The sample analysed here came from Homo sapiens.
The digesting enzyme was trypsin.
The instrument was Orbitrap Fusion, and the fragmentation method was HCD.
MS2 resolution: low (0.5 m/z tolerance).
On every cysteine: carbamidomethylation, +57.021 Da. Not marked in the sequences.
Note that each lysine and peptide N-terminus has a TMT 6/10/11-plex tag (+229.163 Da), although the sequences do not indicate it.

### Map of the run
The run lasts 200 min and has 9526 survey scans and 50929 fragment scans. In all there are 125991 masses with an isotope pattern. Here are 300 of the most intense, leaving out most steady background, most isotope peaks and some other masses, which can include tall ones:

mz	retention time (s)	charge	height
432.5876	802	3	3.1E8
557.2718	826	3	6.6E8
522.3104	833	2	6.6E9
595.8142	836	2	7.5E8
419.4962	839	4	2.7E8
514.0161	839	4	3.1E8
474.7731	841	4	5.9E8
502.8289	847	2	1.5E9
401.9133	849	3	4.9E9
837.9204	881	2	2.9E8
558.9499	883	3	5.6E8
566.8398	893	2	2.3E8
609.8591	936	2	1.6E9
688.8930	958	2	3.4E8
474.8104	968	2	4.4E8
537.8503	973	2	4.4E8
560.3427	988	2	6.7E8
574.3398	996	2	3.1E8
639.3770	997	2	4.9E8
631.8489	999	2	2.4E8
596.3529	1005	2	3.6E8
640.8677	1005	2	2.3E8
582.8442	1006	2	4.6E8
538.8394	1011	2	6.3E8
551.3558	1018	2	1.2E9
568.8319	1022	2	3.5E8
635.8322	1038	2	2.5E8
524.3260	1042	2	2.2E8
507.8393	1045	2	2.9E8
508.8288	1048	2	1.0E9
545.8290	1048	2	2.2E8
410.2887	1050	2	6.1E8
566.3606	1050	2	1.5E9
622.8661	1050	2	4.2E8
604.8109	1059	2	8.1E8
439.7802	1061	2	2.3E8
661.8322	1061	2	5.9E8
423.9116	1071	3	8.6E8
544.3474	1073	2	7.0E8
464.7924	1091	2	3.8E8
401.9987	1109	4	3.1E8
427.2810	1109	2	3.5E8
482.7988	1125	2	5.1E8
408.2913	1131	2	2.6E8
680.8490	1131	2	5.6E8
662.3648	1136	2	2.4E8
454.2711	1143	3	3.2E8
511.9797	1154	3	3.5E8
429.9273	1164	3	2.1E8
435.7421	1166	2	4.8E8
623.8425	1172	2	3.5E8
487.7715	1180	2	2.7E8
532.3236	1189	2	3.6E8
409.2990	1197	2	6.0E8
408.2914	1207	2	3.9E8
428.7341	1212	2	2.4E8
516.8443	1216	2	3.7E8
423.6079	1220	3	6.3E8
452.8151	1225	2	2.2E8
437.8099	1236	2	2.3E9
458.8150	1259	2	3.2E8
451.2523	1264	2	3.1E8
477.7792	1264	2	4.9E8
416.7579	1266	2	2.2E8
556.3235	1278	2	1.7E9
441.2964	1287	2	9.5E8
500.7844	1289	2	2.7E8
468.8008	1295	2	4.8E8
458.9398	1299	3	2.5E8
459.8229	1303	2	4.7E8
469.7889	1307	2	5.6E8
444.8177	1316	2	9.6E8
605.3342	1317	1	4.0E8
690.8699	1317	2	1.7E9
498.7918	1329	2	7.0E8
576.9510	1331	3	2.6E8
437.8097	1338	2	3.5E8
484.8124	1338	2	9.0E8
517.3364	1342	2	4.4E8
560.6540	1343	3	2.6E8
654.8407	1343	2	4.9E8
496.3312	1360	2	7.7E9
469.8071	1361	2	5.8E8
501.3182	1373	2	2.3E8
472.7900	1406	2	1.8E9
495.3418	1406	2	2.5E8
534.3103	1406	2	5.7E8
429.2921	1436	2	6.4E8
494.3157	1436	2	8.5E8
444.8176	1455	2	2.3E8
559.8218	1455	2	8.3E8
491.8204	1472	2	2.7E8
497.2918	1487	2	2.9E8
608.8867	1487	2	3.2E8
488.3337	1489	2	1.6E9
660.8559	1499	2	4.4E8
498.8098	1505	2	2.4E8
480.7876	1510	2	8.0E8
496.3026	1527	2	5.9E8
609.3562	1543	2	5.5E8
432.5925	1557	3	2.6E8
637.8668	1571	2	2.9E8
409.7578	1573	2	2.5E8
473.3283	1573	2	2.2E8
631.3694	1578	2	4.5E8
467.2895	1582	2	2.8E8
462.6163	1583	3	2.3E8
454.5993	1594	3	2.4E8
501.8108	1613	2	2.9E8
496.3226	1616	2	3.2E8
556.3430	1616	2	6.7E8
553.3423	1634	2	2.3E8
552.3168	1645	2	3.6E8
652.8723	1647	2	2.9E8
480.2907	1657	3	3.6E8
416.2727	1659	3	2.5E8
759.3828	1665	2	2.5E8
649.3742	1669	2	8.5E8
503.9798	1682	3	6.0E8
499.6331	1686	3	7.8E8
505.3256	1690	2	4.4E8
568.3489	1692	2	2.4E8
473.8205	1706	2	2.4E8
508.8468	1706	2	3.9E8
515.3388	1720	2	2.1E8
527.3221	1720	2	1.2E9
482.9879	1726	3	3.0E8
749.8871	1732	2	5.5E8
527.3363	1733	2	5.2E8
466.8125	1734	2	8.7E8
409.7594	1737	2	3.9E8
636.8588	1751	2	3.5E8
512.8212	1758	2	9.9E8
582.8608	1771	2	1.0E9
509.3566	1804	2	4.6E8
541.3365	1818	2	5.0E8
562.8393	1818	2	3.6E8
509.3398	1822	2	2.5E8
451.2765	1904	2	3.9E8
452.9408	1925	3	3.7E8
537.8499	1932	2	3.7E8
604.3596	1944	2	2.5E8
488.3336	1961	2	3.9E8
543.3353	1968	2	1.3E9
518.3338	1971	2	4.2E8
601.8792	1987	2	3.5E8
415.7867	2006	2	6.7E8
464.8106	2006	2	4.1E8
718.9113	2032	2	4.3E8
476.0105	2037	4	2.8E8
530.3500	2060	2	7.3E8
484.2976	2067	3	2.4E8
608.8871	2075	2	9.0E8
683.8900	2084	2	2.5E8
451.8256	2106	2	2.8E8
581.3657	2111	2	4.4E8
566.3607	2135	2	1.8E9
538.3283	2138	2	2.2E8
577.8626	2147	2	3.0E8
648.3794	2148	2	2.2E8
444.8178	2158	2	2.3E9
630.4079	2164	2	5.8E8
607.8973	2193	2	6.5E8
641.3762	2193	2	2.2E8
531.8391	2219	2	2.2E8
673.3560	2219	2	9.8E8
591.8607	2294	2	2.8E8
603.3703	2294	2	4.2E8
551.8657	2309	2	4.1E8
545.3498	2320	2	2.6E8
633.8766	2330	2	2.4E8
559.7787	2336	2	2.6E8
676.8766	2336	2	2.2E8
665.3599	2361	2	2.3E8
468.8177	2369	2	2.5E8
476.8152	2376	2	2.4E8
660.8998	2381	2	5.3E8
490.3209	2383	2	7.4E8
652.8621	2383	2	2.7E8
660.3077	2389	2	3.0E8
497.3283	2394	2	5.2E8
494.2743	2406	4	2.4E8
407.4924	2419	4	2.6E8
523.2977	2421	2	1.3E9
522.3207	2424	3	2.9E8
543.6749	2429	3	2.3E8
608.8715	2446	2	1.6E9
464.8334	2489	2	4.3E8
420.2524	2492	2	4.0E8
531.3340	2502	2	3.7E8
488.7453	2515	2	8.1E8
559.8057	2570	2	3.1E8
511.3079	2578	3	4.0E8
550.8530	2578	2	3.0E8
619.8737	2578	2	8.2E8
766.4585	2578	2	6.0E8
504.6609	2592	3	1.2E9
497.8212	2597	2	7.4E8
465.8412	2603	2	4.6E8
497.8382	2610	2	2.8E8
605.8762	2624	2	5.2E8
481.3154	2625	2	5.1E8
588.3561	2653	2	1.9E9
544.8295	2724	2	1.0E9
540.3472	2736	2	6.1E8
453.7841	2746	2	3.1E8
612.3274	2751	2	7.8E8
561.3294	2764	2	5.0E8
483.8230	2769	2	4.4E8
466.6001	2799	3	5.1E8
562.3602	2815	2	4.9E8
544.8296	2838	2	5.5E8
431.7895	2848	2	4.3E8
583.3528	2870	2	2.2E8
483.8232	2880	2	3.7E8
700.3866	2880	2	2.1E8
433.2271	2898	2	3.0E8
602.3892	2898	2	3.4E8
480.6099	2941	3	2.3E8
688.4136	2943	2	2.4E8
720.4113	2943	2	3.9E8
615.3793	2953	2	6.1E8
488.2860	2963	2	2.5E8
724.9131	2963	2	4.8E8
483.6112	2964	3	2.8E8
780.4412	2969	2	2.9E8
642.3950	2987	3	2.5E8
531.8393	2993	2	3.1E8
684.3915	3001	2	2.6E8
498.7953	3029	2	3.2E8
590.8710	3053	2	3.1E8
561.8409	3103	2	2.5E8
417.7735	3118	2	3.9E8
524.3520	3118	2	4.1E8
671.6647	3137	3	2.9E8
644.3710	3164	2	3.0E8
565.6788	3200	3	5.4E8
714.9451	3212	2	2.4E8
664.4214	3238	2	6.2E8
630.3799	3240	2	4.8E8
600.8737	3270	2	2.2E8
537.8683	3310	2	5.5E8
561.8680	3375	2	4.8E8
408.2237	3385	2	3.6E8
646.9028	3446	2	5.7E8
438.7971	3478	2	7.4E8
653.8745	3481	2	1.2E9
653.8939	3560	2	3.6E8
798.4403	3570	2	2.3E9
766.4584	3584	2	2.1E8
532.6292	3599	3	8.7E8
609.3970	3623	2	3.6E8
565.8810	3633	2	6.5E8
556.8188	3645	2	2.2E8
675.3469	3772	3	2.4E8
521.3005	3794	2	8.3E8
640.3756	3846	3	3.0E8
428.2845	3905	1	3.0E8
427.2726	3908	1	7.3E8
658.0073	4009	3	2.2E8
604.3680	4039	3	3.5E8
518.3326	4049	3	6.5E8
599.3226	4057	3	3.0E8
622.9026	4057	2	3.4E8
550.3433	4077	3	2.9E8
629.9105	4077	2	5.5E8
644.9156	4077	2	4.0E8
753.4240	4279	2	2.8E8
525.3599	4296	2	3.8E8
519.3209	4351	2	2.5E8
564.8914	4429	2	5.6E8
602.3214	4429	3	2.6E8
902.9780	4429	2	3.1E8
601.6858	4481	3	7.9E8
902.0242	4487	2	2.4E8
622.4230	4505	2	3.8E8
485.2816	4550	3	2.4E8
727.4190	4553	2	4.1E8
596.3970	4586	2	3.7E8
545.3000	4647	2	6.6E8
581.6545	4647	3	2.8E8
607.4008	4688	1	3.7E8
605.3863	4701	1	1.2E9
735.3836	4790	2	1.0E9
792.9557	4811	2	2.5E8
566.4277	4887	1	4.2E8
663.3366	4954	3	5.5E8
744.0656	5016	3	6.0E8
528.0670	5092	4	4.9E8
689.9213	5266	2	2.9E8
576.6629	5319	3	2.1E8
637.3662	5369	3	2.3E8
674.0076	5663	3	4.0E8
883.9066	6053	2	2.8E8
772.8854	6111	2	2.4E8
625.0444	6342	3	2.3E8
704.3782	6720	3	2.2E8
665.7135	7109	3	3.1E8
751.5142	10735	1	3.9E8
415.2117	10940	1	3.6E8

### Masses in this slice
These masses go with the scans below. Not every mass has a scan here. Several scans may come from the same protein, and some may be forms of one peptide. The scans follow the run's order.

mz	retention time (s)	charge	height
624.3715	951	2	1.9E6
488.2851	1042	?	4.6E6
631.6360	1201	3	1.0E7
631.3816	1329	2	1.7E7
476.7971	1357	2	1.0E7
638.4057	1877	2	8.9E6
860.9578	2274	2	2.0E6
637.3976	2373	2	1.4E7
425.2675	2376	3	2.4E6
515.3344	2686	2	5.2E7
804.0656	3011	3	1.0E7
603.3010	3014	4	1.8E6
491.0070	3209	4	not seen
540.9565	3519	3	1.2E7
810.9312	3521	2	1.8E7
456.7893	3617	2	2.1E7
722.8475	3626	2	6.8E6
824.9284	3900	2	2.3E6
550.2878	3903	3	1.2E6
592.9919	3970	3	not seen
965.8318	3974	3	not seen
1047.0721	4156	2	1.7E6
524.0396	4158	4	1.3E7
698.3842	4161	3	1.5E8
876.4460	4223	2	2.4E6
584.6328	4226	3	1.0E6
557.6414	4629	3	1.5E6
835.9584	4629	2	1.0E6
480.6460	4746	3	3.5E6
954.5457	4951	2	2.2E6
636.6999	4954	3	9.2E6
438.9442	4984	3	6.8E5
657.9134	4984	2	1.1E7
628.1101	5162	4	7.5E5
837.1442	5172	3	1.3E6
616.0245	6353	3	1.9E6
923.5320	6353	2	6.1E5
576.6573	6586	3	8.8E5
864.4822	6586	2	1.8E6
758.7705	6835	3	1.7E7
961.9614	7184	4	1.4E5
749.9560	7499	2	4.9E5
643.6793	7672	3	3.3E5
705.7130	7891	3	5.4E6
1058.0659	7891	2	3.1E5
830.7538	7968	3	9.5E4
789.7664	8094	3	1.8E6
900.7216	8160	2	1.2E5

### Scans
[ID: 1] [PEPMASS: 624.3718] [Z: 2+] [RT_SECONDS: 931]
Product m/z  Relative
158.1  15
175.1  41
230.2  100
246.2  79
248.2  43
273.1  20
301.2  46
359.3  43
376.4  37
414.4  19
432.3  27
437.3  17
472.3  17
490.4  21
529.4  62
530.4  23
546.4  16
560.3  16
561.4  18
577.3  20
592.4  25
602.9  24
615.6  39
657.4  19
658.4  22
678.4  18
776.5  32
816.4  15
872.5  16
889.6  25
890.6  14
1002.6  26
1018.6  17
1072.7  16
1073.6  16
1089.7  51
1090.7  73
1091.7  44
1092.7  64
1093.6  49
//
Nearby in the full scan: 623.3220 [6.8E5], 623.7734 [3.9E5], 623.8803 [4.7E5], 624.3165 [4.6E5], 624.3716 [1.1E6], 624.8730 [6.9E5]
Hits:
1. ELGQSQK	tentative, 55%
2. EISQANK	doubtful, 5%
Another sequence also explains some of the peaks.
Explained peaks (top candidate):
b1+	359.3
y1+	376.4
b2+	472.3
b3+	529.4
b3+ iso1	530.4
p-H2O++	615.6
b4+	657.4
y5+	776.5
b6+	872.5
y6+	889.6
y6+ iso1	890.6

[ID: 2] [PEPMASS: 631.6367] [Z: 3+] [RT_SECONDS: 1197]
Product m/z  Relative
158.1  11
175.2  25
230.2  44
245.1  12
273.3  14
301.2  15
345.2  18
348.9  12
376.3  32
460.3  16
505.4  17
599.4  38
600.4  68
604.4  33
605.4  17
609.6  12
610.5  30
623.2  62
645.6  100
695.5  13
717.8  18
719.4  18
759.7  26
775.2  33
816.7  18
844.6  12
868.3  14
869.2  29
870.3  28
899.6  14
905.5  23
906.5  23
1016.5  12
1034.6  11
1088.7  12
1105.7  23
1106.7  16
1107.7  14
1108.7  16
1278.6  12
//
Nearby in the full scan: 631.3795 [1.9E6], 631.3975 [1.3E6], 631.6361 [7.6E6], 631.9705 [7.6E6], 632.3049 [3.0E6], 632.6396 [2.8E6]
Hits:
1. DDRPFQGEDVENSR	confident, 99%
Source protein: Afadin (AFDN, P55196)
Explained peaks:
y1-NH3+	158.1
y1+	175.2
y2-NH3+	245.1
b1+	345.2
y3+	376.3
b2+	460.3
y4+	505.4
b3-NH3+	599.4
y5+	604.4
y5+ iso1	605.4
b9++	645.6
y12++	717.8
y6+	719.4
b11++	759.7
y13++	775.2
b12++	816.7
y8+	905.5
y9-NH3+	1016.5

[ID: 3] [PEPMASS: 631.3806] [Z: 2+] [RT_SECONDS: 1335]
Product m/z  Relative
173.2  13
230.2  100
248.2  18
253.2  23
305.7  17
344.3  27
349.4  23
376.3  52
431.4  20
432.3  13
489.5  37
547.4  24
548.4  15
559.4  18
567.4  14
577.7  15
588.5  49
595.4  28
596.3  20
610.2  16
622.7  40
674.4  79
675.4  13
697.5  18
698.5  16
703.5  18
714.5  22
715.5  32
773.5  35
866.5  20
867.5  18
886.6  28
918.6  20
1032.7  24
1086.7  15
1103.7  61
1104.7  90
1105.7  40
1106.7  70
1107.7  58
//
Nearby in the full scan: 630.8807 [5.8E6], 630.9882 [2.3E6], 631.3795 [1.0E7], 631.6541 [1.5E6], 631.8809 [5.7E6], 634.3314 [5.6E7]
Hits:
1. NSQDVLK	confident, 99%
Source protein: LIM and calponin homology domains-containing protein 1 (LIMCH1, Q9UPQ0)
Explained peaks:
b1+	344.3
y1+	376.3
b2+	431.4
y2+	489.5
b3+	559.4
y3+	588.5
p-H2O++	622.7
b4+	674.4
b4+ iso1	675.4
y4+	703.5
b5+	773.5
b6+	886.6
y6+	918.6

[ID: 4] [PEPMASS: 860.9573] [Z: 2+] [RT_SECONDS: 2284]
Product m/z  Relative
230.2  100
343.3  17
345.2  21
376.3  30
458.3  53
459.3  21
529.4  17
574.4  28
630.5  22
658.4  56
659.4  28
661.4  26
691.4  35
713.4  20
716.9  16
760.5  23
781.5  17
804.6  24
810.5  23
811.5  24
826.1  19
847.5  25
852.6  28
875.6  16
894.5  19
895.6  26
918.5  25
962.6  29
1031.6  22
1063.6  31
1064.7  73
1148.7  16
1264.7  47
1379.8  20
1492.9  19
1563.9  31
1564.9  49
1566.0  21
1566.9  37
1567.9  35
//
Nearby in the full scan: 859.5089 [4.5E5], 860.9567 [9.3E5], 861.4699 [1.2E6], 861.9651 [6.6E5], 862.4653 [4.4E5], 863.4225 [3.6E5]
Hits:
1. LDAEPRPPPTQEAA	confident, 99%
Source protein: Phenylalanine--tRNA ligase alpha subunit (FARSA, Q9Y285)
Explained peaks:
b1+	343.3
b2+	458.3
b2+ iso1	459.3
b3+	529.4
a4+	630.5
b4+	658.4
b4+ iso1	659.4
y7+	713.4
y8+	810.5
b6-NH3+	894.5
y10+	1063.6

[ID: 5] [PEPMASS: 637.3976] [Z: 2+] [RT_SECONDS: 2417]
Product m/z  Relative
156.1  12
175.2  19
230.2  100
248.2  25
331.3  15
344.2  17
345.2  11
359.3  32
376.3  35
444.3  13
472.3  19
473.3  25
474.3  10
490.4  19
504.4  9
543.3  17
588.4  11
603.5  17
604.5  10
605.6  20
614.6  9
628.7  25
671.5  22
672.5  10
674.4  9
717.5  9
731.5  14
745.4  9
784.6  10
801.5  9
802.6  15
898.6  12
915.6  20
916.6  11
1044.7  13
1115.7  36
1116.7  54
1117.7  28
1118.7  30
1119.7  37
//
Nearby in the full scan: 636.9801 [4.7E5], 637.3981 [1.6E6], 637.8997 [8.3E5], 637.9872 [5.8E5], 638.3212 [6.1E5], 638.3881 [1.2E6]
Hits:
1. ELAQLNK	confident, 99%
Source protein: Ankyrin repeat domain-containing protein 27 (ANKRD27, Q96NW4)
Explained peaks:
a1+	331.3
b1+	359.3
y1+	376.3
a2+	444.3
b2+	472.3
y2-NH3+	473.3
y2-NH3+ iso1	474.3
y2+	490.4
b3+	543.3
y3+	603.5
p-H2O++	628.7
b4+	671.5
b4+ iso1	672.5
y4+	731.5
b5+	784.6
y5+	802.6
b6+	898.6
y6+	915.6
y6+ iso1	916.6

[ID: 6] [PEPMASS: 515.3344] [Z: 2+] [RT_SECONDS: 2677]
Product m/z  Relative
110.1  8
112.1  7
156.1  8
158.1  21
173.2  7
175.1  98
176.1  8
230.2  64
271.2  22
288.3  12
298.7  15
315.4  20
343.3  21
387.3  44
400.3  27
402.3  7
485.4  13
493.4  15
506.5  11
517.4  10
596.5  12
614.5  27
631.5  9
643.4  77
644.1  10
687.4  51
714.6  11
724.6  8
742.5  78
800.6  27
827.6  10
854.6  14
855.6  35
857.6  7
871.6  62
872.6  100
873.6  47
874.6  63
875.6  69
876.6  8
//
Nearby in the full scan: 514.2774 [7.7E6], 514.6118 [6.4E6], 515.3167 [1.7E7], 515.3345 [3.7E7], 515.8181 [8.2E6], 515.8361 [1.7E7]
Hits:
1. LGITQLR	fairly confident, 90%
Source protein: Phenylalanine--tRNA ligase alpha subunit (FARSA, Q9Y285)
Explained peaks:
y1-NH3+	158.1
y1+	175.1
y2-NH3+	271.2
y2+	288.3
a1+	315.4
b1+	343.3
b2+	400.3
a3+	485.4
p-H2O++	506.5
y4+	517.4
b4+	614.5
y6+	687.4
b5-H2O+	724.6
b5+	742.5
a6+	827.6
b6+	855.6

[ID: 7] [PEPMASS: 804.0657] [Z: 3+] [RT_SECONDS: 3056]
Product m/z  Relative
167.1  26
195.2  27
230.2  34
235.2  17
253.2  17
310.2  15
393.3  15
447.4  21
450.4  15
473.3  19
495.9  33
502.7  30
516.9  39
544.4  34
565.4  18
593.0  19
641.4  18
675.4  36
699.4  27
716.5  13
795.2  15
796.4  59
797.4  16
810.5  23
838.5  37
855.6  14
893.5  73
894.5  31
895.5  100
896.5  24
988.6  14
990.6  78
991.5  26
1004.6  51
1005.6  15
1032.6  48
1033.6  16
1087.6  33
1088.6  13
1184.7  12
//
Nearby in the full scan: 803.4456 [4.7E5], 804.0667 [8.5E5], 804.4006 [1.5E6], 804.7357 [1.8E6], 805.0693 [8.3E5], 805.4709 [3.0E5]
Hits:
1. YGPQYGHPPPPPPPPEYGPH	confident, 99%
Source protein: Heterogeneous nuclear ribonucleoprotein L (HNRNPL, P14866)
Explained peaks:
y2-H2O+	235.2
y2+	253.2
y3+	310.2
b1+	393.3
y8++	447.4
b2+	450.4
y4+	473.3
y9++	495.9
b7++	516.9
y10++	544.4
b8++	565.4
y11++	593.0
y12++	641.4
b4+	675.4
y6+	699.4
y7+	796.4
y7+ iso1	797.4
a5+	810.5
b5+	838.5
y8+	893.5
y8+ iso1	894.5
b6+	895.5
b6+ iso1	896.5
y9+	990.6
y9+ iso1	991.5
a7+	1004.6
b7+	1032.6
b7+ iso1	1033.6
y10+	1087.6
y10+ iso1	1088.6
y11+	1184.7

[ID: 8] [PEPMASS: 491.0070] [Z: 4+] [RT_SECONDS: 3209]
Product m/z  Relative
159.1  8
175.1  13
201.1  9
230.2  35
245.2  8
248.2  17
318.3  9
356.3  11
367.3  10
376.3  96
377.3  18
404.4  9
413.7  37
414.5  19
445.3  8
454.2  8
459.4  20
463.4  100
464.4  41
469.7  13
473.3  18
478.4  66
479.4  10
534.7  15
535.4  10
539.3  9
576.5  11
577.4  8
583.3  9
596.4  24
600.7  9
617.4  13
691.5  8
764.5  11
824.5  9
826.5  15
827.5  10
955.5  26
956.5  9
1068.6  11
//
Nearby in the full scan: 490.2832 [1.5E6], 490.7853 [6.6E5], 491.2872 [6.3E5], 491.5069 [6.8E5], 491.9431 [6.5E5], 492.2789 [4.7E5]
Hits:
1. HSEQDELMADISK	confident, 99%
Source protein: Melanoma inhibitory activity protein 2 (MIA2, Q96PC5)
Explained peaks:
b4++	356.3
b1+	367.3
y1+	376.3
y1+ iso1	377.3
b5++	413.7
y2-H2O+	445.3
b2+	454.2
y2+	463.4
y2+ iso1	464.4
b6++	478.4
b7++	534.7
y3+	576.5
b3+	583.3
b8++	600.7
y4+	691.5
b5+	826.5
b6+	955.5
b6+ iso1	956.5
b7+	1068.6

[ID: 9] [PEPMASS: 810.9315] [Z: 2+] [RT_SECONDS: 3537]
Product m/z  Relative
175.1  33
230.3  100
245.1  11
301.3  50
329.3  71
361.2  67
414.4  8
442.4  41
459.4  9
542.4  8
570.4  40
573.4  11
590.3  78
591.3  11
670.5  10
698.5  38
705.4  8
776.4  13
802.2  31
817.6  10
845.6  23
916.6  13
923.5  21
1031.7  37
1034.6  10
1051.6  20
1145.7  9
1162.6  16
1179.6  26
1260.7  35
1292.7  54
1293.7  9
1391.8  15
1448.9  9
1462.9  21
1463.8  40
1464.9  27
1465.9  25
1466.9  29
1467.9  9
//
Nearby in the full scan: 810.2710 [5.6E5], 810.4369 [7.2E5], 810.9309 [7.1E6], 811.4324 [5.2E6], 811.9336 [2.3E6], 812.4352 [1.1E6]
Hits:
1. VLQQFADNDVSR	confident, 99%
Source protein: Peroxisomal multifunctional enzyme type 2 (HSD17B4, P51659)
Explained peaks:
y1+	175.1
y2-NH3+	245.1
a1+	301.3
b1+	329.3
y3+	361.2
a2+	414.4
b2+	442.4
y4-NH3+	459.4
a3+	542.4
b3+	570.4
y5-NH3+	573.4
y5+	590.3
y5+ iso1	591.3
a4+	670.5
b4+	698.5
y6+	705.4
y7+	776.4
p-H2O++	802.2
a5+	817.6
b5+	845.6
b6+	916.6
y8+	923.5
b7+	1031.7
y9-NH3+	1034.6
y9+	1051.6
b8+	1145.7
y10-NH3+	1162.6
y10+	1179.6
b9+	1260.7
y11+	1292.7
y11+ iso1	1293.7

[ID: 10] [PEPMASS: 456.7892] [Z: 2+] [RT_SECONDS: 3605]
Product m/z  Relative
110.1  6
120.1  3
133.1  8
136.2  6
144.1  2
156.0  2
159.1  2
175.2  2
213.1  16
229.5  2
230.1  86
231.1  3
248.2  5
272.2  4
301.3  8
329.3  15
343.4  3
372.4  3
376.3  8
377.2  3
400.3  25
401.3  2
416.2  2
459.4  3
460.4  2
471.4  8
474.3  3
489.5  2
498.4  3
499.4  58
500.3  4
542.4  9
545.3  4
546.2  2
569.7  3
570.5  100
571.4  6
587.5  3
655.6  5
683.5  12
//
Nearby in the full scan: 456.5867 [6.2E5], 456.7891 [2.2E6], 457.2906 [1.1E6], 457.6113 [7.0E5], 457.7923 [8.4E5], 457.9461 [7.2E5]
Hits:
1. VAVAIPN	confident, 99%
Source protein: Peroxisomal multifunctional enzyme type 2 (HSD17B4, P51659)
Explained peaks:
y1+	133.1
y2-NH3+	213.1
y2+	230.1
a1+	301.3
b1+	329.3
a2+	372.4
b2+	400.3
b2+ iso1	401.3
a3+	471.4
b3+	499.4
b3+ iso1	500.3
a4+	542.4
b4+	570.5
b4+ iso1	571.4
a5+	655.6
b5+	683.5

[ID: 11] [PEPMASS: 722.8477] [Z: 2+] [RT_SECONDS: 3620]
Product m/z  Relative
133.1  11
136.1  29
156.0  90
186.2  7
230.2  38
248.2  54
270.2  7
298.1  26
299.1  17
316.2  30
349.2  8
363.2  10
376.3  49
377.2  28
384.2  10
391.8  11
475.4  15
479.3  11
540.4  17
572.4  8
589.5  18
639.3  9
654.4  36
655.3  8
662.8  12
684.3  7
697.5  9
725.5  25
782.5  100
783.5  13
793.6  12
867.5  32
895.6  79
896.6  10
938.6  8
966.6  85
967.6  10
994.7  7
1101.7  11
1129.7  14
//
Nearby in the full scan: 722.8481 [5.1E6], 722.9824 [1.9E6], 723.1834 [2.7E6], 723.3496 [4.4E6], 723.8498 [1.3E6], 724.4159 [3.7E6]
Hits:
1. FYNAGLAYCH	confident, 99%
Source protein: Retinol dehydrogenase 11 (RDH11, Q8TC12)
Explained peaks:
Y immonium	136.1
y1+	156.0
y2-H2O+	298.1
y2+	316.2
a1+	349.2
y3+	479.3
b2+	540.4
b3+	654.4
b3+ iso1	655.3
a4+	697.5
b4+	725.5
b5+	782.5
b5+ iso1	783.5
b6+	895.6
b6+ iso1	896.6
a7+	938.6
b7+	966.6
b7+ iso1	967.6
a8+	1101.7
b8+	1129.7

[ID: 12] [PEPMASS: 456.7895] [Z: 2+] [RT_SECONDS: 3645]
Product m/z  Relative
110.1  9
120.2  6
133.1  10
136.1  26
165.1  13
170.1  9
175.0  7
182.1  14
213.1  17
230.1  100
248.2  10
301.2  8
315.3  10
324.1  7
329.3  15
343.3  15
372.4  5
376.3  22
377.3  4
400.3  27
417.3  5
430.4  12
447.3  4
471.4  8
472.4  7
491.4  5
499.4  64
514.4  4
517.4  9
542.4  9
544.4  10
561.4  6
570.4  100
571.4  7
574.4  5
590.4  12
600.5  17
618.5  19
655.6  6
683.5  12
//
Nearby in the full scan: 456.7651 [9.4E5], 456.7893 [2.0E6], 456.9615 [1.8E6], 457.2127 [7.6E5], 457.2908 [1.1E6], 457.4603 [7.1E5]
Same precursor as scan 10. Shared peaks include that scan's b1+, b2+, b3+, b4+, b5+, y1+ and y2+.
Hits:
1. VAVAIPN	confident, 99%
Source protein: Peroxisomal multifunctional enzyme type 2 (HSD17B4, P51659)
Explained peaks:
y1+	133.1
y2-NH3+	213.1
y2+	230.1
a1+	301.2
b1+	329.3
y3+	343.3
a2+	372.4
b2+	400.3
a3+	471.4
b3+	499.4
a4+	542.4
b4+	570.4
b4+ iso1	571.4
a5+	655.6
b5+	683.5

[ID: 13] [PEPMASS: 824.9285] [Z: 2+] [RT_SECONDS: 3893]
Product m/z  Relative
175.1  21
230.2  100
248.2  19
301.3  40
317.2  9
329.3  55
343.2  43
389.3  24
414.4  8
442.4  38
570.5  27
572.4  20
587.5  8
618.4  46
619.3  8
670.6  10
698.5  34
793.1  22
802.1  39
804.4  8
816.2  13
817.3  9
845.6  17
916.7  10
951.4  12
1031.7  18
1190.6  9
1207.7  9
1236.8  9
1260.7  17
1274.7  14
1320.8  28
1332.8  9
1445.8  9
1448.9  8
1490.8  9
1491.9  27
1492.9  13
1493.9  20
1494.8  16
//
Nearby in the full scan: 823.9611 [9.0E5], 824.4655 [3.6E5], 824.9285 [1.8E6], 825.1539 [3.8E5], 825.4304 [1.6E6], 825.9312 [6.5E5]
Compared with scan 9, this peptide measures about 27.99 Da heavier. Shared peaks include that scan's b2+, b3+, b4+, b5+, b6+, b7+, b9+ and y1+. Moved by the same mass: that scan's y3+ to 389.3, y5+ to 618.4, y7+ to 804.4, y8+ to 951.4, y10+ to 1207.7.
Hits:
1. VLQQFADNDVS[Formyl]R	fairly confident, 90%
Source protein: Peroxisomal multifunctional enzyme type 2 (HSD17B4, P51659)
Explained peaks:
y1+	175.1
a1+	301.3
b1+	329.3
y3+	389.3
a2+	414.4
b2+	442.4
b3+	570.5
y5+	618.4
y5+ iso1	619.3
a4+	670.6
b4+	698.5
y7+	804.4
p-H2O++	816.2
b5+	845.6
b6+	916.7
y8+	951.4
b7+	1031.7
y10-NH3+	1190.6
y10+	1207.7
b9+	1260.7
y11+	1320.8

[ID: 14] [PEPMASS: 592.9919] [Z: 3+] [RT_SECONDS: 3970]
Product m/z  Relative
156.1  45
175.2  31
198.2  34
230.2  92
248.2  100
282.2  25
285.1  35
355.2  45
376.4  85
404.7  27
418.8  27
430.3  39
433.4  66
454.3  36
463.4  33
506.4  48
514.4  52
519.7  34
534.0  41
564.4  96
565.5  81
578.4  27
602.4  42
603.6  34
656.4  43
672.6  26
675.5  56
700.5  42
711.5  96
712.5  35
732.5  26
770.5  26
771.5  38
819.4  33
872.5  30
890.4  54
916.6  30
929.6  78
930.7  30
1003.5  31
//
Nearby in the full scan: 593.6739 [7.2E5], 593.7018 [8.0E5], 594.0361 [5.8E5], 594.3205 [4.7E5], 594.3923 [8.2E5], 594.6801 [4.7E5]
Hits:
1. GNLWATGHFMGK	confident, 99%
Source protein: Neuromedin-B (NMB, P08949)
Explained peaks:
y1+	376.4
y2+	433.4
b3+	514.4
b8++	534.0
y3+	564.4
b4+	700.5
y4+	711.5
y4+ iso1	712.5
b5+	771.5
b6+	872.5
b7+	929.6
b7+ iso1	930.7

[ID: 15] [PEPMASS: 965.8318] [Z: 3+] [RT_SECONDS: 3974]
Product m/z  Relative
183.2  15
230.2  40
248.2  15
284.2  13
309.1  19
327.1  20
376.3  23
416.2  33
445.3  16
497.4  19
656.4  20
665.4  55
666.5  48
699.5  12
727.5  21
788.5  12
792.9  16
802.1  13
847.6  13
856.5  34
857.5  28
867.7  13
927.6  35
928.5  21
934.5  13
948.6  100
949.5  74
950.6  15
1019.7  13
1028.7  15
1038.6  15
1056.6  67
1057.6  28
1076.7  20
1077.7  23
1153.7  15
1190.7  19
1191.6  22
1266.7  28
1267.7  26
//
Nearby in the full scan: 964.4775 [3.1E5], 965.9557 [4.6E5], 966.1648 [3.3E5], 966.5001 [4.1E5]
Hits:
1. SAGPGGAEAEPLPTQLNGAPGEPAPAGPR	confident, 99%
Source protein: Alpha-2A adrenergic receptor (ADRA2A, P08913)
Explained peaks:
b3+	445.3
y5+	497.4
b6+	656.4
y7+	665.4
a7+	699.5
b7+	727.5
b8+	856.5
b9+	927.6
b9+ iso1	928.5
y10+	948.6
y10+ iso1	949.5
y11+	1019.7
b10-H2O+	1038.6
b10+	1056.6
b10+ iso1	1057.6
y12+	1076.7
b11+	1153.7
y13+	1190.7
b12+	1266.7
b12+ iso1	1267.7

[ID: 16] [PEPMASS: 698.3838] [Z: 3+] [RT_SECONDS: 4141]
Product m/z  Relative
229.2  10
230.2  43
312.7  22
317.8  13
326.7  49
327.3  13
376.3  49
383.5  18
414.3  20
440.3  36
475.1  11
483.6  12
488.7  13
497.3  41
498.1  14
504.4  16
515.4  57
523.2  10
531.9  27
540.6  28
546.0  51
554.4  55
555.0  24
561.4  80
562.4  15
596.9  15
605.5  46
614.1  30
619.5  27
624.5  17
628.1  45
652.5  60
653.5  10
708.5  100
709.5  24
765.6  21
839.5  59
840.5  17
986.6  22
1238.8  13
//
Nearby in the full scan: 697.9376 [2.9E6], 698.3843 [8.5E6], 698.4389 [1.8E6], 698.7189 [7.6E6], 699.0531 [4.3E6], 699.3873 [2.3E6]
Hits:
1. AITHLNNNFMFGQK	confident, 99%
Source protein: Heterogeneous nuclear ribonucleoprotein L (HNRNPL, P14866)
Explained peaks:
b4++	326.7
y1+	376.3
b5++	383.5
b2+	414.3
b6++	440.3
b7++	497.3
y2+	504.4
b3+	515.4
b8++	554.4
y3+	561.4
y3+ iso1	562.4
a4+	624.5
b9++	628.1
b4+	652.5
b4+ iso1	653.5
y4+	708.5
y4+ iso1	709.5
b5+	765.6
y5+	839.5
y6+	986.6

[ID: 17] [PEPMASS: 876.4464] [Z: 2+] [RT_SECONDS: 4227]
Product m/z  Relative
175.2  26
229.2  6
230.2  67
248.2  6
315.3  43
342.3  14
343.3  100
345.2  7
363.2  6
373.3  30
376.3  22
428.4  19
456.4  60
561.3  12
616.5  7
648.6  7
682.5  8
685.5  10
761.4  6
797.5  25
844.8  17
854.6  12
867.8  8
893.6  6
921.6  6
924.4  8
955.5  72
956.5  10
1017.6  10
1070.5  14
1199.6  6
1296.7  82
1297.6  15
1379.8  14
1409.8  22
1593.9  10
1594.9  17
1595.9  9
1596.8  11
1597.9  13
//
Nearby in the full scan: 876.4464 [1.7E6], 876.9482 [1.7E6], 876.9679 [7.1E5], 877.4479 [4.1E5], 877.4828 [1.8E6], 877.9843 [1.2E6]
Hits:
1. LLPEDGYSCDVVR	confident, 99%
Source protein: Afadin (AFDN, P55196)
Explained peaks:
y1+	175.2
a1+	315.3
b1+	343.3
y3+	373.3
a2+	428.4
b2+	456.4
y5+	648.6
b4+	682.5
b5+	797.5
b6+	854.6
p-H2O++	867.8
y8+	955.5
y8+ iso1	956.5
b7+	1017.6
y9+	1070.5
y10+	1199.6
y11+	1296.7
y11+ iso1	1297.6
b10+	1379.8
y12+	1409.8

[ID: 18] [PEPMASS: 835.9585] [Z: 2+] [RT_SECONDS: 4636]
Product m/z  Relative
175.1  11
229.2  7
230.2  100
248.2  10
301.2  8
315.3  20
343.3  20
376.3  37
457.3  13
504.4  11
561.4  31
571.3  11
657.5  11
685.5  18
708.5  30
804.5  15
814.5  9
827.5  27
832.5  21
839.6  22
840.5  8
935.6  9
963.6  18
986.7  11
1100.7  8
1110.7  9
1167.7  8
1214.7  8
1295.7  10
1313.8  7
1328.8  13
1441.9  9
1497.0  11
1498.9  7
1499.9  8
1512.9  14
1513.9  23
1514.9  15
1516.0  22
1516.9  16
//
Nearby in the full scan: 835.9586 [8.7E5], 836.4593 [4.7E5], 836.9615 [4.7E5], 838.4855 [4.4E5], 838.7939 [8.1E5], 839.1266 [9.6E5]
Against scan 16, this peptide measures about 422.23 Da lighter. The peaks in common include scan 16's y1+, y2+, y3+, y4+, y5+ and y6+. Moved by the same mass: scan 16's b5+ to 343.3 (b1+ here).
Hits:
1. LNNNFMFGQK	confident, 99%
Source protein: Heterogeneous nuclear ribonucleoprotein L (HNRNPL, P14866)
Explained peaks:
a1+	315.3
b1+	343.3
y1+	376.3
b2+	457.3
y2+	504.4
y3+	561.4
b3+	571.3
a4+	657.5
b4+	685.5
y4+	708.5
a5+	804.5
b5-H2O+	814.5
b5+	832.5
y5+	839.6
y5+ iso1	840.5
a6+	935.6
b6+	963.6
y6+	986.7
y7+	1100.7
b7+	1110.7
b8+	1167.7
y8+	1214.7
b9+	1295.7
y9+	1328.8

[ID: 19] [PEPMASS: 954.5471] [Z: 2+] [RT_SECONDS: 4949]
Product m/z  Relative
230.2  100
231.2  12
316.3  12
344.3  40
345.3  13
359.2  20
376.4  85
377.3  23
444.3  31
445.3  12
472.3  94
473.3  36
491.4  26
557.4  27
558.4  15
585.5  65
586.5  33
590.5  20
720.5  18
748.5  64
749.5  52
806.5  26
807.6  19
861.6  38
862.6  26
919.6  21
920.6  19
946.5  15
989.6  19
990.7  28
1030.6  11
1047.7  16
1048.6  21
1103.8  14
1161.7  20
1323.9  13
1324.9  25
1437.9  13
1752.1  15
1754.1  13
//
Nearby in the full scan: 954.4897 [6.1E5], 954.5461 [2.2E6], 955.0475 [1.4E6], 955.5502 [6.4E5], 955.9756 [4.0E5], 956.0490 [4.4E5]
Hits:
1. NQIYIQLSEVDK	confident, 99%
Source protein: Melanoma inhibitory activity protein 2 (MIA2, Q96PC5) (or a close relative)
Explained peaks:
a1+	316.3
b1+	344.3
y1-NH3+	359.2
y1+	376.4
y1+ iso1	377.3
a2+	444.3
b2+	472.3
b2+ iso1	473.3
y2+	491.4
a3+	557.4
b3+	585.5
b3+ iso1	586.5
y3+	590.5
a4+	720.5
b4+	748.5
y5+	806.5
b5+	861.6
b5+ iso1	862.6
y6+	919.6
b6+	989.6
y7-NH3+	1030.6
y7+	1047.7
a8+	1161.7
y9+	1323.9

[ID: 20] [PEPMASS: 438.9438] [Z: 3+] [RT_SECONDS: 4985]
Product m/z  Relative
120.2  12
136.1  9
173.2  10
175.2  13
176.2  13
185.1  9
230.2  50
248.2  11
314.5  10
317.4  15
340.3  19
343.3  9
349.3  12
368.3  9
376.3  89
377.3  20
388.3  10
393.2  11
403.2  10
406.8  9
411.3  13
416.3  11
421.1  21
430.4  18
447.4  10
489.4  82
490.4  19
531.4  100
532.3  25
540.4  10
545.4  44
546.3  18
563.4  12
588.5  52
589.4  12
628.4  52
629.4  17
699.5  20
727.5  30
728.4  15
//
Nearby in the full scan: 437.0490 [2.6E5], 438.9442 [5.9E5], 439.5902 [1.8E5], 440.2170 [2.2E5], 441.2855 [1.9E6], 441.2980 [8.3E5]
Hits:
1. WDPVVLK	confident, 99%
Source protein: U3 small nucleolar RNA-associated protein 14 homolog A (UTP14A, Q9BVJ6)
Explained peaks:
y1+	376.3
y1+ iso1	377.3
a1+	388.3
b1+	416.3
y2+	489.4
y2+ iso1	490.4
b2+	531.4
b2+ iso1	532.3
y3+	588.5
y3+ iso1	589.4
b3+	628.4
b3+ iso1	629.4
b4+	727.5
b4+ iso1	728.4

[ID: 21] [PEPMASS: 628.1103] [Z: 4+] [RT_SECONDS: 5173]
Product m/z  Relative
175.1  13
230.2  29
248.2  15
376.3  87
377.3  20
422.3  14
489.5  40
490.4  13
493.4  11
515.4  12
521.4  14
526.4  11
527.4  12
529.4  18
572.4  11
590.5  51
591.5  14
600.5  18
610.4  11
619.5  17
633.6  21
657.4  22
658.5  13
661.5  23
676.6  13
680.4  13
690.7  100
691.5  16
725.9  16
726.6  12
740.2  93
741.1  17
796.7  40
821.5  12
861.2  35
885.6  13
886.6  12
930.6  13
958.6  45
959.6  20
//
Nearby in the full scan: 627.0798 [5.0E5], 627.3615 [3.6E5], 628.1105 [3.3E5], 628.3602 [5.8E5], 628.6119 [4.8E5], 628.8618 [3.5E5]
Hits:
1. YNLNSHPPLNVLEQATIK	confident, 99%
Source protein: E3 ubiquitin-protein ligase UBR5 (UBR5, O95071)
Explained peaks:
y1+	376.3
y1+ iso1	377.3
y2+	489.5
y2+ iso1	490.4
y3-H2O+	572.4
y3+	590.5
y3+ iso1	591.5
b9++	633.6
y4+	661.5
b10++	690.7
b11++	740.2
b12++	796.7
b5+	821.5
b13++	861.2
a6+	930.6
b6+	958.6
b6+ iso1	959.6

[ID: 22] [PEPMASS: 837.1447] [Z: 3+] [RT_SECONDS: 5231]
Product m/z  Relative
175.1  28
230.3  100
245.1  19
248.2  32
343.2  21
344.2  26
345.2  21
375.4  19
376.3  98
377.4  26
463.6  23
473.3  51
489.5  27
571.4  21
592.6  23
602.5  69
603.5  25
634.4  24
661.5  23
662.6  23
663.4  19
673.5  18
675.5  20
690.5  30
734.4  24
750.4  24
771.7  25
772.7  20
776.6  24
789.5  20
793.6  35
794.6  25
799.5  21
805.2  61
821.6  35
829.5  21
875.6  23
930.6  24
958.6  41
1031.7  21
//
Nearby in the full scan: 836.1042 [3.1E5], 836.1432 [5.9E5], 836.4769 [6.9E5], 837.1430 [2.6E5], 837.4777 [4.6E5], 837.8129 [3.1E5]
Same neutral mass as scan 21, in a different charge state. Recurring here: that scan's b5+, b6+, b10++, y1+, y2+ and y4+.
Hits:
1. YNLNSHPPLNVLEQATIK	confident, 99%
Source protein: E3 ubiquitin-protein ligase UBR5 (UBR5, O95071)
Explained peaks:
y1+	376.3
y1+ iso1	377.4
y2+	489.5
a3+	592.6
b3-H2O+	602.5
b3-H2O+ iso1	603.5
y4+	661.5
b10++	690.5
b4+	734.4
y12++	776.6
y5+	789.5
b5+	821.6
a6+	930.6
b6+	958.6
y7+	1031.7

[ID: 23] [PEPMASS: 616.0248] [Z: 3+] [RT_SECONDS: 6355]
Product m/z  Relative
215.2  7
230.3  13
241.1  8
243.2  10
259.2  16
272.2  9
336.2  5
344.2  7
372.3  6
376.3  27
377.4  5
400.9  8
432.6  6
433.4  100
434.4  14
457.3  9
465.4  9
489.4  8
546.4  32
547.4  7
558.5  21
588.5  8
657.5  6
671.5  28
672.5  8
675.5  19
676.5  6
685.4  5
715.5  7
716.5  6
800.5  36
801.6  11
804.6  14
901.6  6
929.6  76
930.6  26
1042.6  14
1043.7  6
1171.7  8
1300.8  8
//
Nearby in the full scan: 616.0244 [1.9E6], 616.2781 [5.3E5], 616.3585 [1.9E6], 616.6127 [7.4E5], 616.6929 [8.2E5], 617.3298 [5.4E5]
Hits:
1. VQTLEELEELGK	confident, 99%
Source protein: U3 small nucleolar RNA-associated protein 14 homolog A (UTP14A, Q9BVJ6) (or a close relative)
Explained peaks:
y1+	376.3
y1+ iso1	377.4
b5++	400.9
y2+	433.4
y2+ iso1	434.4
b2+	457.3
b6++	465.4
y3+	546.4
y3+ iso1	547.4
b3+	558.5
y8++	588.5
y4-H2O+	657.5
b4+	671.5
b4+ iso1	672.5
y4+	675.5
y4+ iso1	676.5
b5+	800.5
b5+ iso1	801.6
y5+	804.6
a6+	901.6
b6+	929.6
b6+ iso1	930.6
b7+	1042.6
b7+ iso1	1043.7
b8+	1171.7
b9+	1300.8

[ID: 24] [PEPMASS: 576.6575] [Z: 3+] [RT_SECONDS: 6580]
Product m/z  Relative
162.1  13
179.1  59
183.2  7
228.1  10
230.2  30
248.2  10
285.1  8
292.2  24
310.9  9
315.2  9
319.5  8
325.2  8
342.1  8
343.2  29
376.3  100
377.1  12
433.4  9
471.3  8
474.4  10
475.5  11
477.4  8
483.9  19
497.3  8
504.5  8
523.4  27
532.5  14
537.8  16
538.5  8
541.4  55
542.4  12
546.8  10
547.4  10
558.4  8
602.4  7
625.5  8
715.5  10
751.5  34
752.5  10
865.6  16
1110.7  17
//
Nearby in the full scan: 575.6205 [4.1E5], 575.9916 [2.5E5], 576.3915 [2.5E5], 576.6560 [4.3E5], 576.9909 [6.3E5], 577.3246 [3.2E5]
Hits:
1. IPTPLNTSGVQVIC	confident, 99%
Source protein: AP-2 complex subunit mu (AP2M1, Q96CW1)
Explained peaks:
y1+	179.1
y2+	292.2
a1+	315.2
b1+	343.2
b5++	376.3
b6++	433.4
b7++	483.9
b3-H2O+	523.4
b3+	541.4
b3+ iso1	542.4
b9-H2O++	546.8
b5+	751.5
b5+ iso1	752.5
b6+	865.6
b9+	1110.7

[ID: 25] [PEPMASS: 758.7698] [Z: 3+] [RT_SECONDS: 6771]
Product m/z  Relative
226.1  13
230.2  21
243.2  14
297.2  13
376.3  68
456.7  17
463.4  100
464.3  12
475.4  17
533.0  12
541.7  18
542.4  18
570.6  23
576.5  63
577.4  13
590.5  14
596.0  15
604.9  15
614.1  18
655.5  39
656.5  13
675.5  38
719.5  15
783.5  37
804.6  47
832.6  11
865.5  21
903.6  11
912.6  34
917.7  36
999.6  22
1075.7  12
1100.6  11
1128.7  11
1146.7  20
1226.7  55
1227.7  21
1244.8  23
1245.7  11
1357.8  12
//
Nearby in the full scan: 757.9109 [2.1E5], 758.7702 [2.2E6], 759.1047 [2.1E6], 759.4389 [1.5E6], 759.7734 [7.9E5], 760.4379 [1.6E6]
Hits:
1. PQSIQESTGSIIEVLSK	confident, 99%
Source protein: Peroxisomal multifunctional enzyme type 2 (HSD17B4, P51659)
Explained peaks:
y1+	376.3
y2+	463.4
y2+ iso1	464.3
b3+	542.4
b9-H2O++	570.6
y3+	576.5
y3+ iso1	577.4
b10-H2O++	614.1
b4+	655.5
b4+ iso1	656.5
y4+	675.5
b5+	783.5
y5+	804.6
b6+	912.6
y6+	917.7
b7+	999.6
b8+	1100.6
b10+	1244.8
b10+ iso1	1245.7
b11+	1357.8

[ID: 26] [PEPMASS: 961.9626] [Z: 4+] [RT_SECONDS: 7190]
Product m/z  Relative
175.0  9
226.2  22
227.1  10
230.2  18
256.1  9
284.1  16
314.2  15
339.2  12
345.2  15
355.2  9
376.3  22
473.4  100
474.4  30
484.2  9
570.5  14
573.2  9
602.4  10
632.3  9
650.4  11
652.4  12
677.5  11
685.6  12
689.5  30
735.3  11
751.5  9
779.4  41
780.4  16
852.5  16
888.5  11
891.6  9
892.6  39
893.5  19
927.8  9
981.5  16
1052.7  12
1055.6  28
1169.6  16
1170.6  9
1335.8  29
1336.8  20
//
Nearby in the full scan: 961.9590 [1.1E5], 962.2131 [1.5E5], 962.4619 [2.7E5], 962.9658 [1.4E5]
Hits:
1. SEGFELYNNSTQN[Deamidated]GSPESPQLPWAEYSEPK	leaning, 70%
Source protein: Afadin (AFDN, P55196), if the peptide is right
Explained peaks:
y4++	345.2
y1+	376.3
y2+	473.4
y2+ iso1	474.4
y3+	602.4
b4-H2O+	632.3
b4+	650.4
y4+	689.5
b5+	779.4
b5+ iso1	780.4
y5+	852.5
b6+	892.6
b6+ iso1	893.5
y6+	981.5
y7+	1052.7
b7+	1055.6
b8+	1169.6
b8+ iso1	1170.6
y9+	1335.8
y9+ iso1	1336.8

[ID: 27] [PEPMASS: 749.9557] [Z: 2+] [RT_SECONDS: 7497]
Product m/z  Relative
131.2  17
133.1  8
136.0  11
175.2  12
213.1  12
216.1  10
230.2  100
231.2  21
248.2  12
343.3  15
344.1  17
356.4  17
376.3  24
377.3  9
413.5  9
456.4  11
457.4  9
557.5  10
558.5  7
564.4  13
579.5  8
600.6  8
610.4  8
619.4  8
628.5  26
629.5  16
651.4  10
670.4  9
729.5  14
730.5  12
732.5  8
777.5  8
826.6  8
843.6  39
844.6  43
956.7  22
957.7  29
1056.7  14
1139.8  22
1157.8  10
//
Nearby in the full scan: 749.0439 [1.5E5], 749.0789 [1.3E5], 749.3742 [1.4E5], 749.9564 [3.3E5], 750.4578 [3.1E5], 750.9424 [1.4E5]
Hits:
1. LLTATNLVTLPN	confident, 99%
Source protein: E3 ubiquitin-protein ligase UBR5 (UBR5, O95071)
Explained peaks:
y1+	133.1
y2-NH3+	213.1
y2+	230.2
y3+ or b1+	343.3
b2+	456.4
b3+	557.5
a4+	600.6
b4-H2O+	610.4
b4+	628.5
b5+	729.5
b6-NH3+	826.6
b6+	843.6
b7+	956.7
b9-NH3+	1139.8

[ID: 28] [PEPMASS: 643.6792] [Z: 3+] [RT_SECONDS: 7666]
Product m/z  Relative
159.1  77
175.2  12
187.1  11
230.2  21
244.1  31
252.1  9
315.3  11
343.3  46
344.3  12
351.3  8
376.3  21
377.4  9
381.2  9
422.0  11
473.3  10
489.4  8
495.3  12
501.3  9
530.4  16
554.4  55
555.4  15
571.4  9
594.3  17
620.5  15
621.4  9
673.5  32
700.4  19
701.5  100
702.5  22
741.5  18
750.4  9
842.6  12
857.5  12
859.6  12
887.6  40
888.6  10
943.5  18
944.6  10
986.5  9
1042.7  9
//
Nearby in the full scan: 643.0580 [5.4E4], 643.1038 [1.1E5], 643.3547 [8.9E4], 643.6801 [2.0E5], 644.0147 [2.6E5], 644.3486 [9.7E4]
Hits:
1. IPNFWVTTFVNHPQ	confident, 99%
Source protein: Protein SET (SET, Q01105)
Explained peaks:
W immonium	159.1
y2+	244.1
a1+	315.3
b1+	343.3
b4++	351.3
y3+	381.2
y7++	422.0
y4+	495.3
b3+	554.4
b3+ iso1	555.4
y5+	594.3
a4+	673.5
b4+	701.5
b4+ iso1	702.5
y6+	741.5
y7+	842.6
a5+	859.6
b5+	887.6
b5+ iso1	888.6
y8+	943.5
y8+ iso1	944.6
b6+	986.5
y9+	1042.7

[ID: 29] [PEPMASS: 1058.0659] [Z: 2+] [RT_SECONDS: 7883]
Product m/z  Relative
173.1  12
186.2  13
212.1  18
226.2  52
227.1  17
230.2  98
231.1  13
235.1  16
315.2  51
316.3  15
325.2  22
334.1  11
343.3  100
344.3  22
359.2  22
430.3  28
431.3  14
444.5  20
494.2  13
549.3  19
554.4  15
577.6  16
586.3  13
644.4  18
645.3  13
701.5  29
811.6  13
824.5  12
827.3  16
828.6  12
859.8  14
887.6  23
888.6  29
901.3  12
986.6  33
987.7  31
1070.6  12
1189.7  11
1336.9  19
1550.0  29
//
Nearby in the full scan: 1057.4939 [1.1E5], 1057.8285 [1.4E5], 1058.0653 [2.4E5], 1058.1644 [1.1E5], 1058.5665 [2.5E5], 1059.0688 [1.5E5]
Relative to scan 28, this peptide measures about 186.10 Da heavier. The peaks in common include scan 28's b1+, b3+, b4+, b5+ and b6+. Shifted by that mass: scan 28's y2+ to 430.3 (y4+ here).
Hits:
1. IPNFWVTTFVNHPQVS	fairly confident, 90%
Source protein: Protein SET (SET, Q01105)
Explained peaks:
a1+	315.2
b1+	343.3
y4+	430.3
y5-H2O+	549.3
b3+	554.4
b4+	701.5
b5+	887.6
b6+	986.6
b7-NH3+	1070.6

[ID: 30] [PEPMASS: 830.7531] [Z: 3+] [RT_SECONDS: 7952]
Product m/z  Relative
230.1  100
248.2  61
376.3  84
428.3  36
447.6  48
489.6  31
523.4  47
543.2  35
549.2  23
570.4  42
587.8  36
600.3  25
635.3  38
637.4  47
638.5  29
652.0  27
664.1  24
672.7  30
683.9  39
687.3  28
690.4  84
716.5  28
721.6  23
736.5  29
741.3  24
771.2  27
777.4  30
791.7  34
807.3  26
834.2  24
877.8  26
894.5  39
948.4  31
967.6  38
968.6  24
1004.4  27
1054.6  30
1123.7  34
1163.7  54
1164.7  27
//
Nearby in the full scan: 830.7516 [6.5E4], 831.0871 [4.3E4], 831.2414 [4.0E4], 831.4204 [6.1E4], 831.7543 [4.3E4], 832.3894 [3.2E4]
Hits:
1. VVDM[Oxidation]FGCCLPVCAVNFK	confident, 99%
Source protein: Chitobiosyldiphosphodolichol beta-mannosyltransferase (ALG1, Q9BT22)
Explained peaks:
y1+	376.3
b2+	428.3
y2+	523.4
y3+	637.4
b4+	690.4
y4+	736.5
b13++	877.8
b6+	894.5
y6+	967.6
y6+ iso1	968.6
b7+	1054.6
y8+	1163.7
y8+ iso1	1164.7

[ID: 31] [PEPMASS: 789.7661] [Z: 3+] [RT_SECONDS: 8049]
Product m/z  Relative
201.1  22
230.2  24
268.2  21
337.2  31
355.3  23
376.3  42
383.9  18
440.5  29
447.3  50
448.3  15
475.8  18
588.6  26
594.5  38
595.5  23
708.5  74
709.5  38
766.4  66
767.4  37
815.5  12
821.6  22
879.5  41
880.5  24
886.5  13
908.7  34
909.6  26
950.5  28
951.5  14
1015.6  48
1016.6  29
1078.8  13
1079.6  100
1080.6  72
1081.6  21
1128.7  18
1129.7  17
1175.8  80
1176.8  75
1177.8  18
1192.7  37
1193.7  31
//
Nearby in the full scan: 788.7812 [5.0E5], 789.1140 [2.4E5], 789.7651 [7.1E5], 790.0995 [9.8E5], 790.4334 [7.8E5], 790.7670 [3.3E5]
Hits:
1. SMM[Oxidation]GGGLAEIPGLSINFAK	fairly confident, 90%
2. SM[Oxidation]MGGGLAEIPGLSINFAK	doubtful, 10%
Same sequence; the site is what is uncertain.
Source protein: Peroxisomal multifunctional enzyme type 2 (HSD17B4, P51659)
Explained peaks (top candidate):
y1+	376.3
b6++	383.9
b7++	440.5
y2+	447.3
b8++	475.8
y9++	588.6
y3+	594.5
y4+	708.5
b6+	766.4
b6+ iso1	767.4
y5+	821.6
b7+	879.5
b7+ iso1	880.5
y6+	908.7
b8+	950.5
b8+ iso1	951.5
y8+	1078.8
b9+	1079.6
b9+ iso1	1080.6
y9+	1175.8
y9+ iso1	1176.8
b10+	1192.7
b10+ iso1	1193.7

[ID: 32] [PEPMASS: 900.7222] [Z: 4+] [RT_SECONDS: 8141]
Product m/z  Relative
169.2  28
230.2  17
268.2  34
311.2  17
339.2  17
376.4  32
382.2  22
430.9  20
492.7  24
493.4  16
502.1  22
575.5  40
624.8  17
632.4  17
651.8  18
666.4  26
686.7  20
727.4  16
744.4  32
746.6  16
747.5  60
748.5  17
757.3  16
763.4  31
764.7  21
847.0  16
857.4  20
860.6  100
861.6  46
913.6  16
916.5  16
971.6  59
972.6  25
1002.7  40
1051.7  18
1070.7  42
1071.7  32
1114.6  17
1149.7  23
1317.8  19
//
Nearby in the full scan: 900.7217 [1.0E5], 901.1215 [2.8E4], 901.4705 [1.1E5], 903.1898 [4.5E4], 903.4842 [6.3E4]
Hits:
1. DDLGNLNVPDSSLPAENEATGPGFVPPPLAPIR via the M+1 peak	fairly confident, 90%
Source protein: Melanoma inhibitory activity protein 2 (MIA2, Q96PC5)
Explained peaks:
y7++	382.2
y8++	430.9
y6+	666.4
b5-NH3+	727.4
b5+	744.4
y7-NH3+	746.6
y7+	763.4
b6+	857.4
y8+	860.6
y8+ iso1	861.6
b7+	971.6
b7+ iso1	972.6
b8+	1070.7
b8+ iso1	1071.7
b9-H2O+	1149.7
y13+	1317.8

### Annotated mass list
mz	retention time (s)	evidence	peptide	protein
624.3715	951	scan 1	ELGQSQK (uncertain)	-
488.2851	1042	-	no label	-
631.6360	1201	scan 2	DDRPFQGEDVENSR	AFDN
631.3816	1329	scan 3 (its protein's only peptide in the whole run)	NSQDVLK	LIMCH1 (rests on one peptide)
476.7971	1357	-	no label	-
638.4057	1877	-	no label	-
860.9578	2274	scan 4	LDAEPRPPPTQEAA	FARSA
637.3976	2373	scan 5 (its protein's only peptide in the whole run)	ELAQLNK	ANKRD27 (rests on one peptide)
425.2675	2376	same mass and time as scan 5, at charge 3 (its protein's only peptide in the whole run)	ELAQLNK	ANKRD27 (rests on one peptide)
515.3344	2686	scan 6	LGITQLR	FARSA
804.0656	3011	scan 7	YGPQYGHPPPPPPPPEYGPH	HNRNPL
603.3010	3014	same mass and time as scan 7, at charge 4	YGPQYGHPPPPPPPPEYGPH	HNRNPL
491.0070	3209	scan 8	HSEQDELMADISK	MIA2
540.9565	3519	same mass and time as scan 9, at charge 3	VLQQFADNDVSR	HSD17B4
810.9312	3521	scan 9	VLQQFADNDVSR	HSD17B4
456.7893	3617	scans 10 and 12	VAVAIPN	HSD17B4
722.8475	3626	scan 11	FYNAGLAYCH	RDH11
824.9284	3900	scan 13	VLQQFADNDVS[Formyl]R	HSD17B4
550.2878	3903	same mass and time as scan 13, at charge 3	VLQQFADNDVS[Formyl]R	HSD17B4
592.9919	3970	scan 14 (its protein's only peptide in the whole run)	GNLWATGHFMGK	NMB (rests on one peptide)
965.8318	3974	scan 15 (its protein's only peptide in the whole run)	SAGPGGAEAEPLPTQLNGAPGEPAPAGPR	ADRA2A (rests on one peptide)
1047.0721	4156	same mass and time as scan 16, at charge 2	AITHLNNNFMFGQK	HNRNPL
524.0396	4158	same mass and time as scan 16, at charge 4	AITHLNNNFMFGQK	HNRNPL
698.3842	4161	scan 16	AITHLNNNFMFGQK	HNRNPL
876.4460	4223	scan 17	LLPEDGYSCDVVR	AFDN
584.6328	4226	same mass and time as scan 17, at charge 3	LLPEDGYSCDVVR	AFDN
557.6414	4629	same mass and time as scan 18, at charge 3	LNNNFMFGQK	HNRNPL
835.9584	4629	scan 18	LNNNFMFGQK	HNRNPL
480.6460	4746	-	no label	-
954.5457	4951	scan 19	NQIYIQLSEVDK	MIA2 (or a close relative)
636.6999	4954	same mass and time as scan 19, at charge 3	NQIYIQLSEVDK	MIA2 (or a close relative)
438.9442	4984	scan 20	WDPVVLK	UTP14A
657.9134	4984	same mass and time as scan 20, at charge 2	WDPVVLK	UTP14A
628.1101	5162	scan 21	YNLNSHPPLNVLEQATIK	UBR5
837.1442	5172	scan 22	YNLNSHPPLNVLEQATIK	UBR5
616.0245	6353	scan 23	VQTLEELEELGK	UTP14A (or a close relative)
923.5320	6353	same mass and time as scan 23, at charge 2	VQTLEELEELGK	UTP14A (or a close relative)
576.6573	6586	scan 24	IPTPLNTSGVQVIC	AP2M1
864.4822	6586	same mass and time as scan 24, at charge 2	IPTPLNTSGVQVIC	AP2M1
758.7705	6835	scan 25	PQSIQESTGSIIEVLSK	HSD17B4
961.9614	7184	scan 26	SEGFELYNNSTQN[Deamidated]GSPESPQLPWAEYSEPK (uncertain)	AFDN, if the peptide is right
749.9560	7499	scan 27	LLTATNLVTLPN	UBR5
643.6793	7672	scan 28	IPNFWVTTFVNHPQ	SET
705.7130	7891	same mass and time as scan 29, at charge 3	IPNFWVTTFVNHPQVS	SET
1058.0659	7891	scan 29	IPNFWVTTFVNHPQVS	SET
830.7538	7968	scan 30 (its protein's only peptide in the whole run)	VVDM[Oxidation]FGCCLPVCAVNFK	ALG1 (rests on one peptide)
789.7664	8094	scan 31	SMM[Oxidation]GGGLAEIPGLSINFAK (site uncertain)	HSD17B4
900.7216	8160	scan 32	DDLGNLNVPDSSLPAENEATGPGFVPPPLAPIR via the M+1 peak	MIA2

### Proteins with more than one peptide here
- Scans 2 and 17: 2 peptides of Afadin (AFDN, P55196). These scans cover residues 184-197 and 934-946 of its 1824 residues. Scan 26 may belong here too.
- Scans 4 and 6: 2 peptides of Phenylalanine--tRNA ligase alpha subunit (FARSA, Q9Y285). These scans cover residues 398-404 and 495-508 of its 508 residues.
- Scans 7, 16 and 18: 3 peptides of Heterogeneous nuclear ribonucleoprotein L (HNRNPL, P14866). These scans cover residues 359-378 and 435-448 of its 589 residues.
- Scans 8, 19 and 32: 3 peptides of Melanoma inhibitory activity protein 2 (MIA2, Q96PC5). These scans cover residues 767-779, 942-953 and 1276-1308 of its 1412 residues. 1 of the peptides could also come from a close relative.
- Scans 9, 10, 12, 13, 25 and 31: 4 peptides of Peroxisomal multifunctional enzyme type 2 (HSD17B4, P51659). These scans cover residues 285-301, 385-403, 480-486 and 544-555 of its 736 residues.
- Scans 20 and 23: 2 peptides of U3 small nucleolar RNA-associated protein 14 homolog A (UTP14A, Q9BVJ6). These scans cover residues 144-150 and 508-519 of its 771 residues. 1 of the peptides could also come from a close relative.
- Scans 21, 22 and 27: 2 peptides of E3 ubiquitin-protein ligase UBR5 (UBR5, O95071). These scans cover residues 32-49 and 1258-1269 of its 2799 residues.
- Scans 28 and 29: 2 peptides of Protein SET (SET, Q01105). These scans cover residues 91-106 of its 290 residues.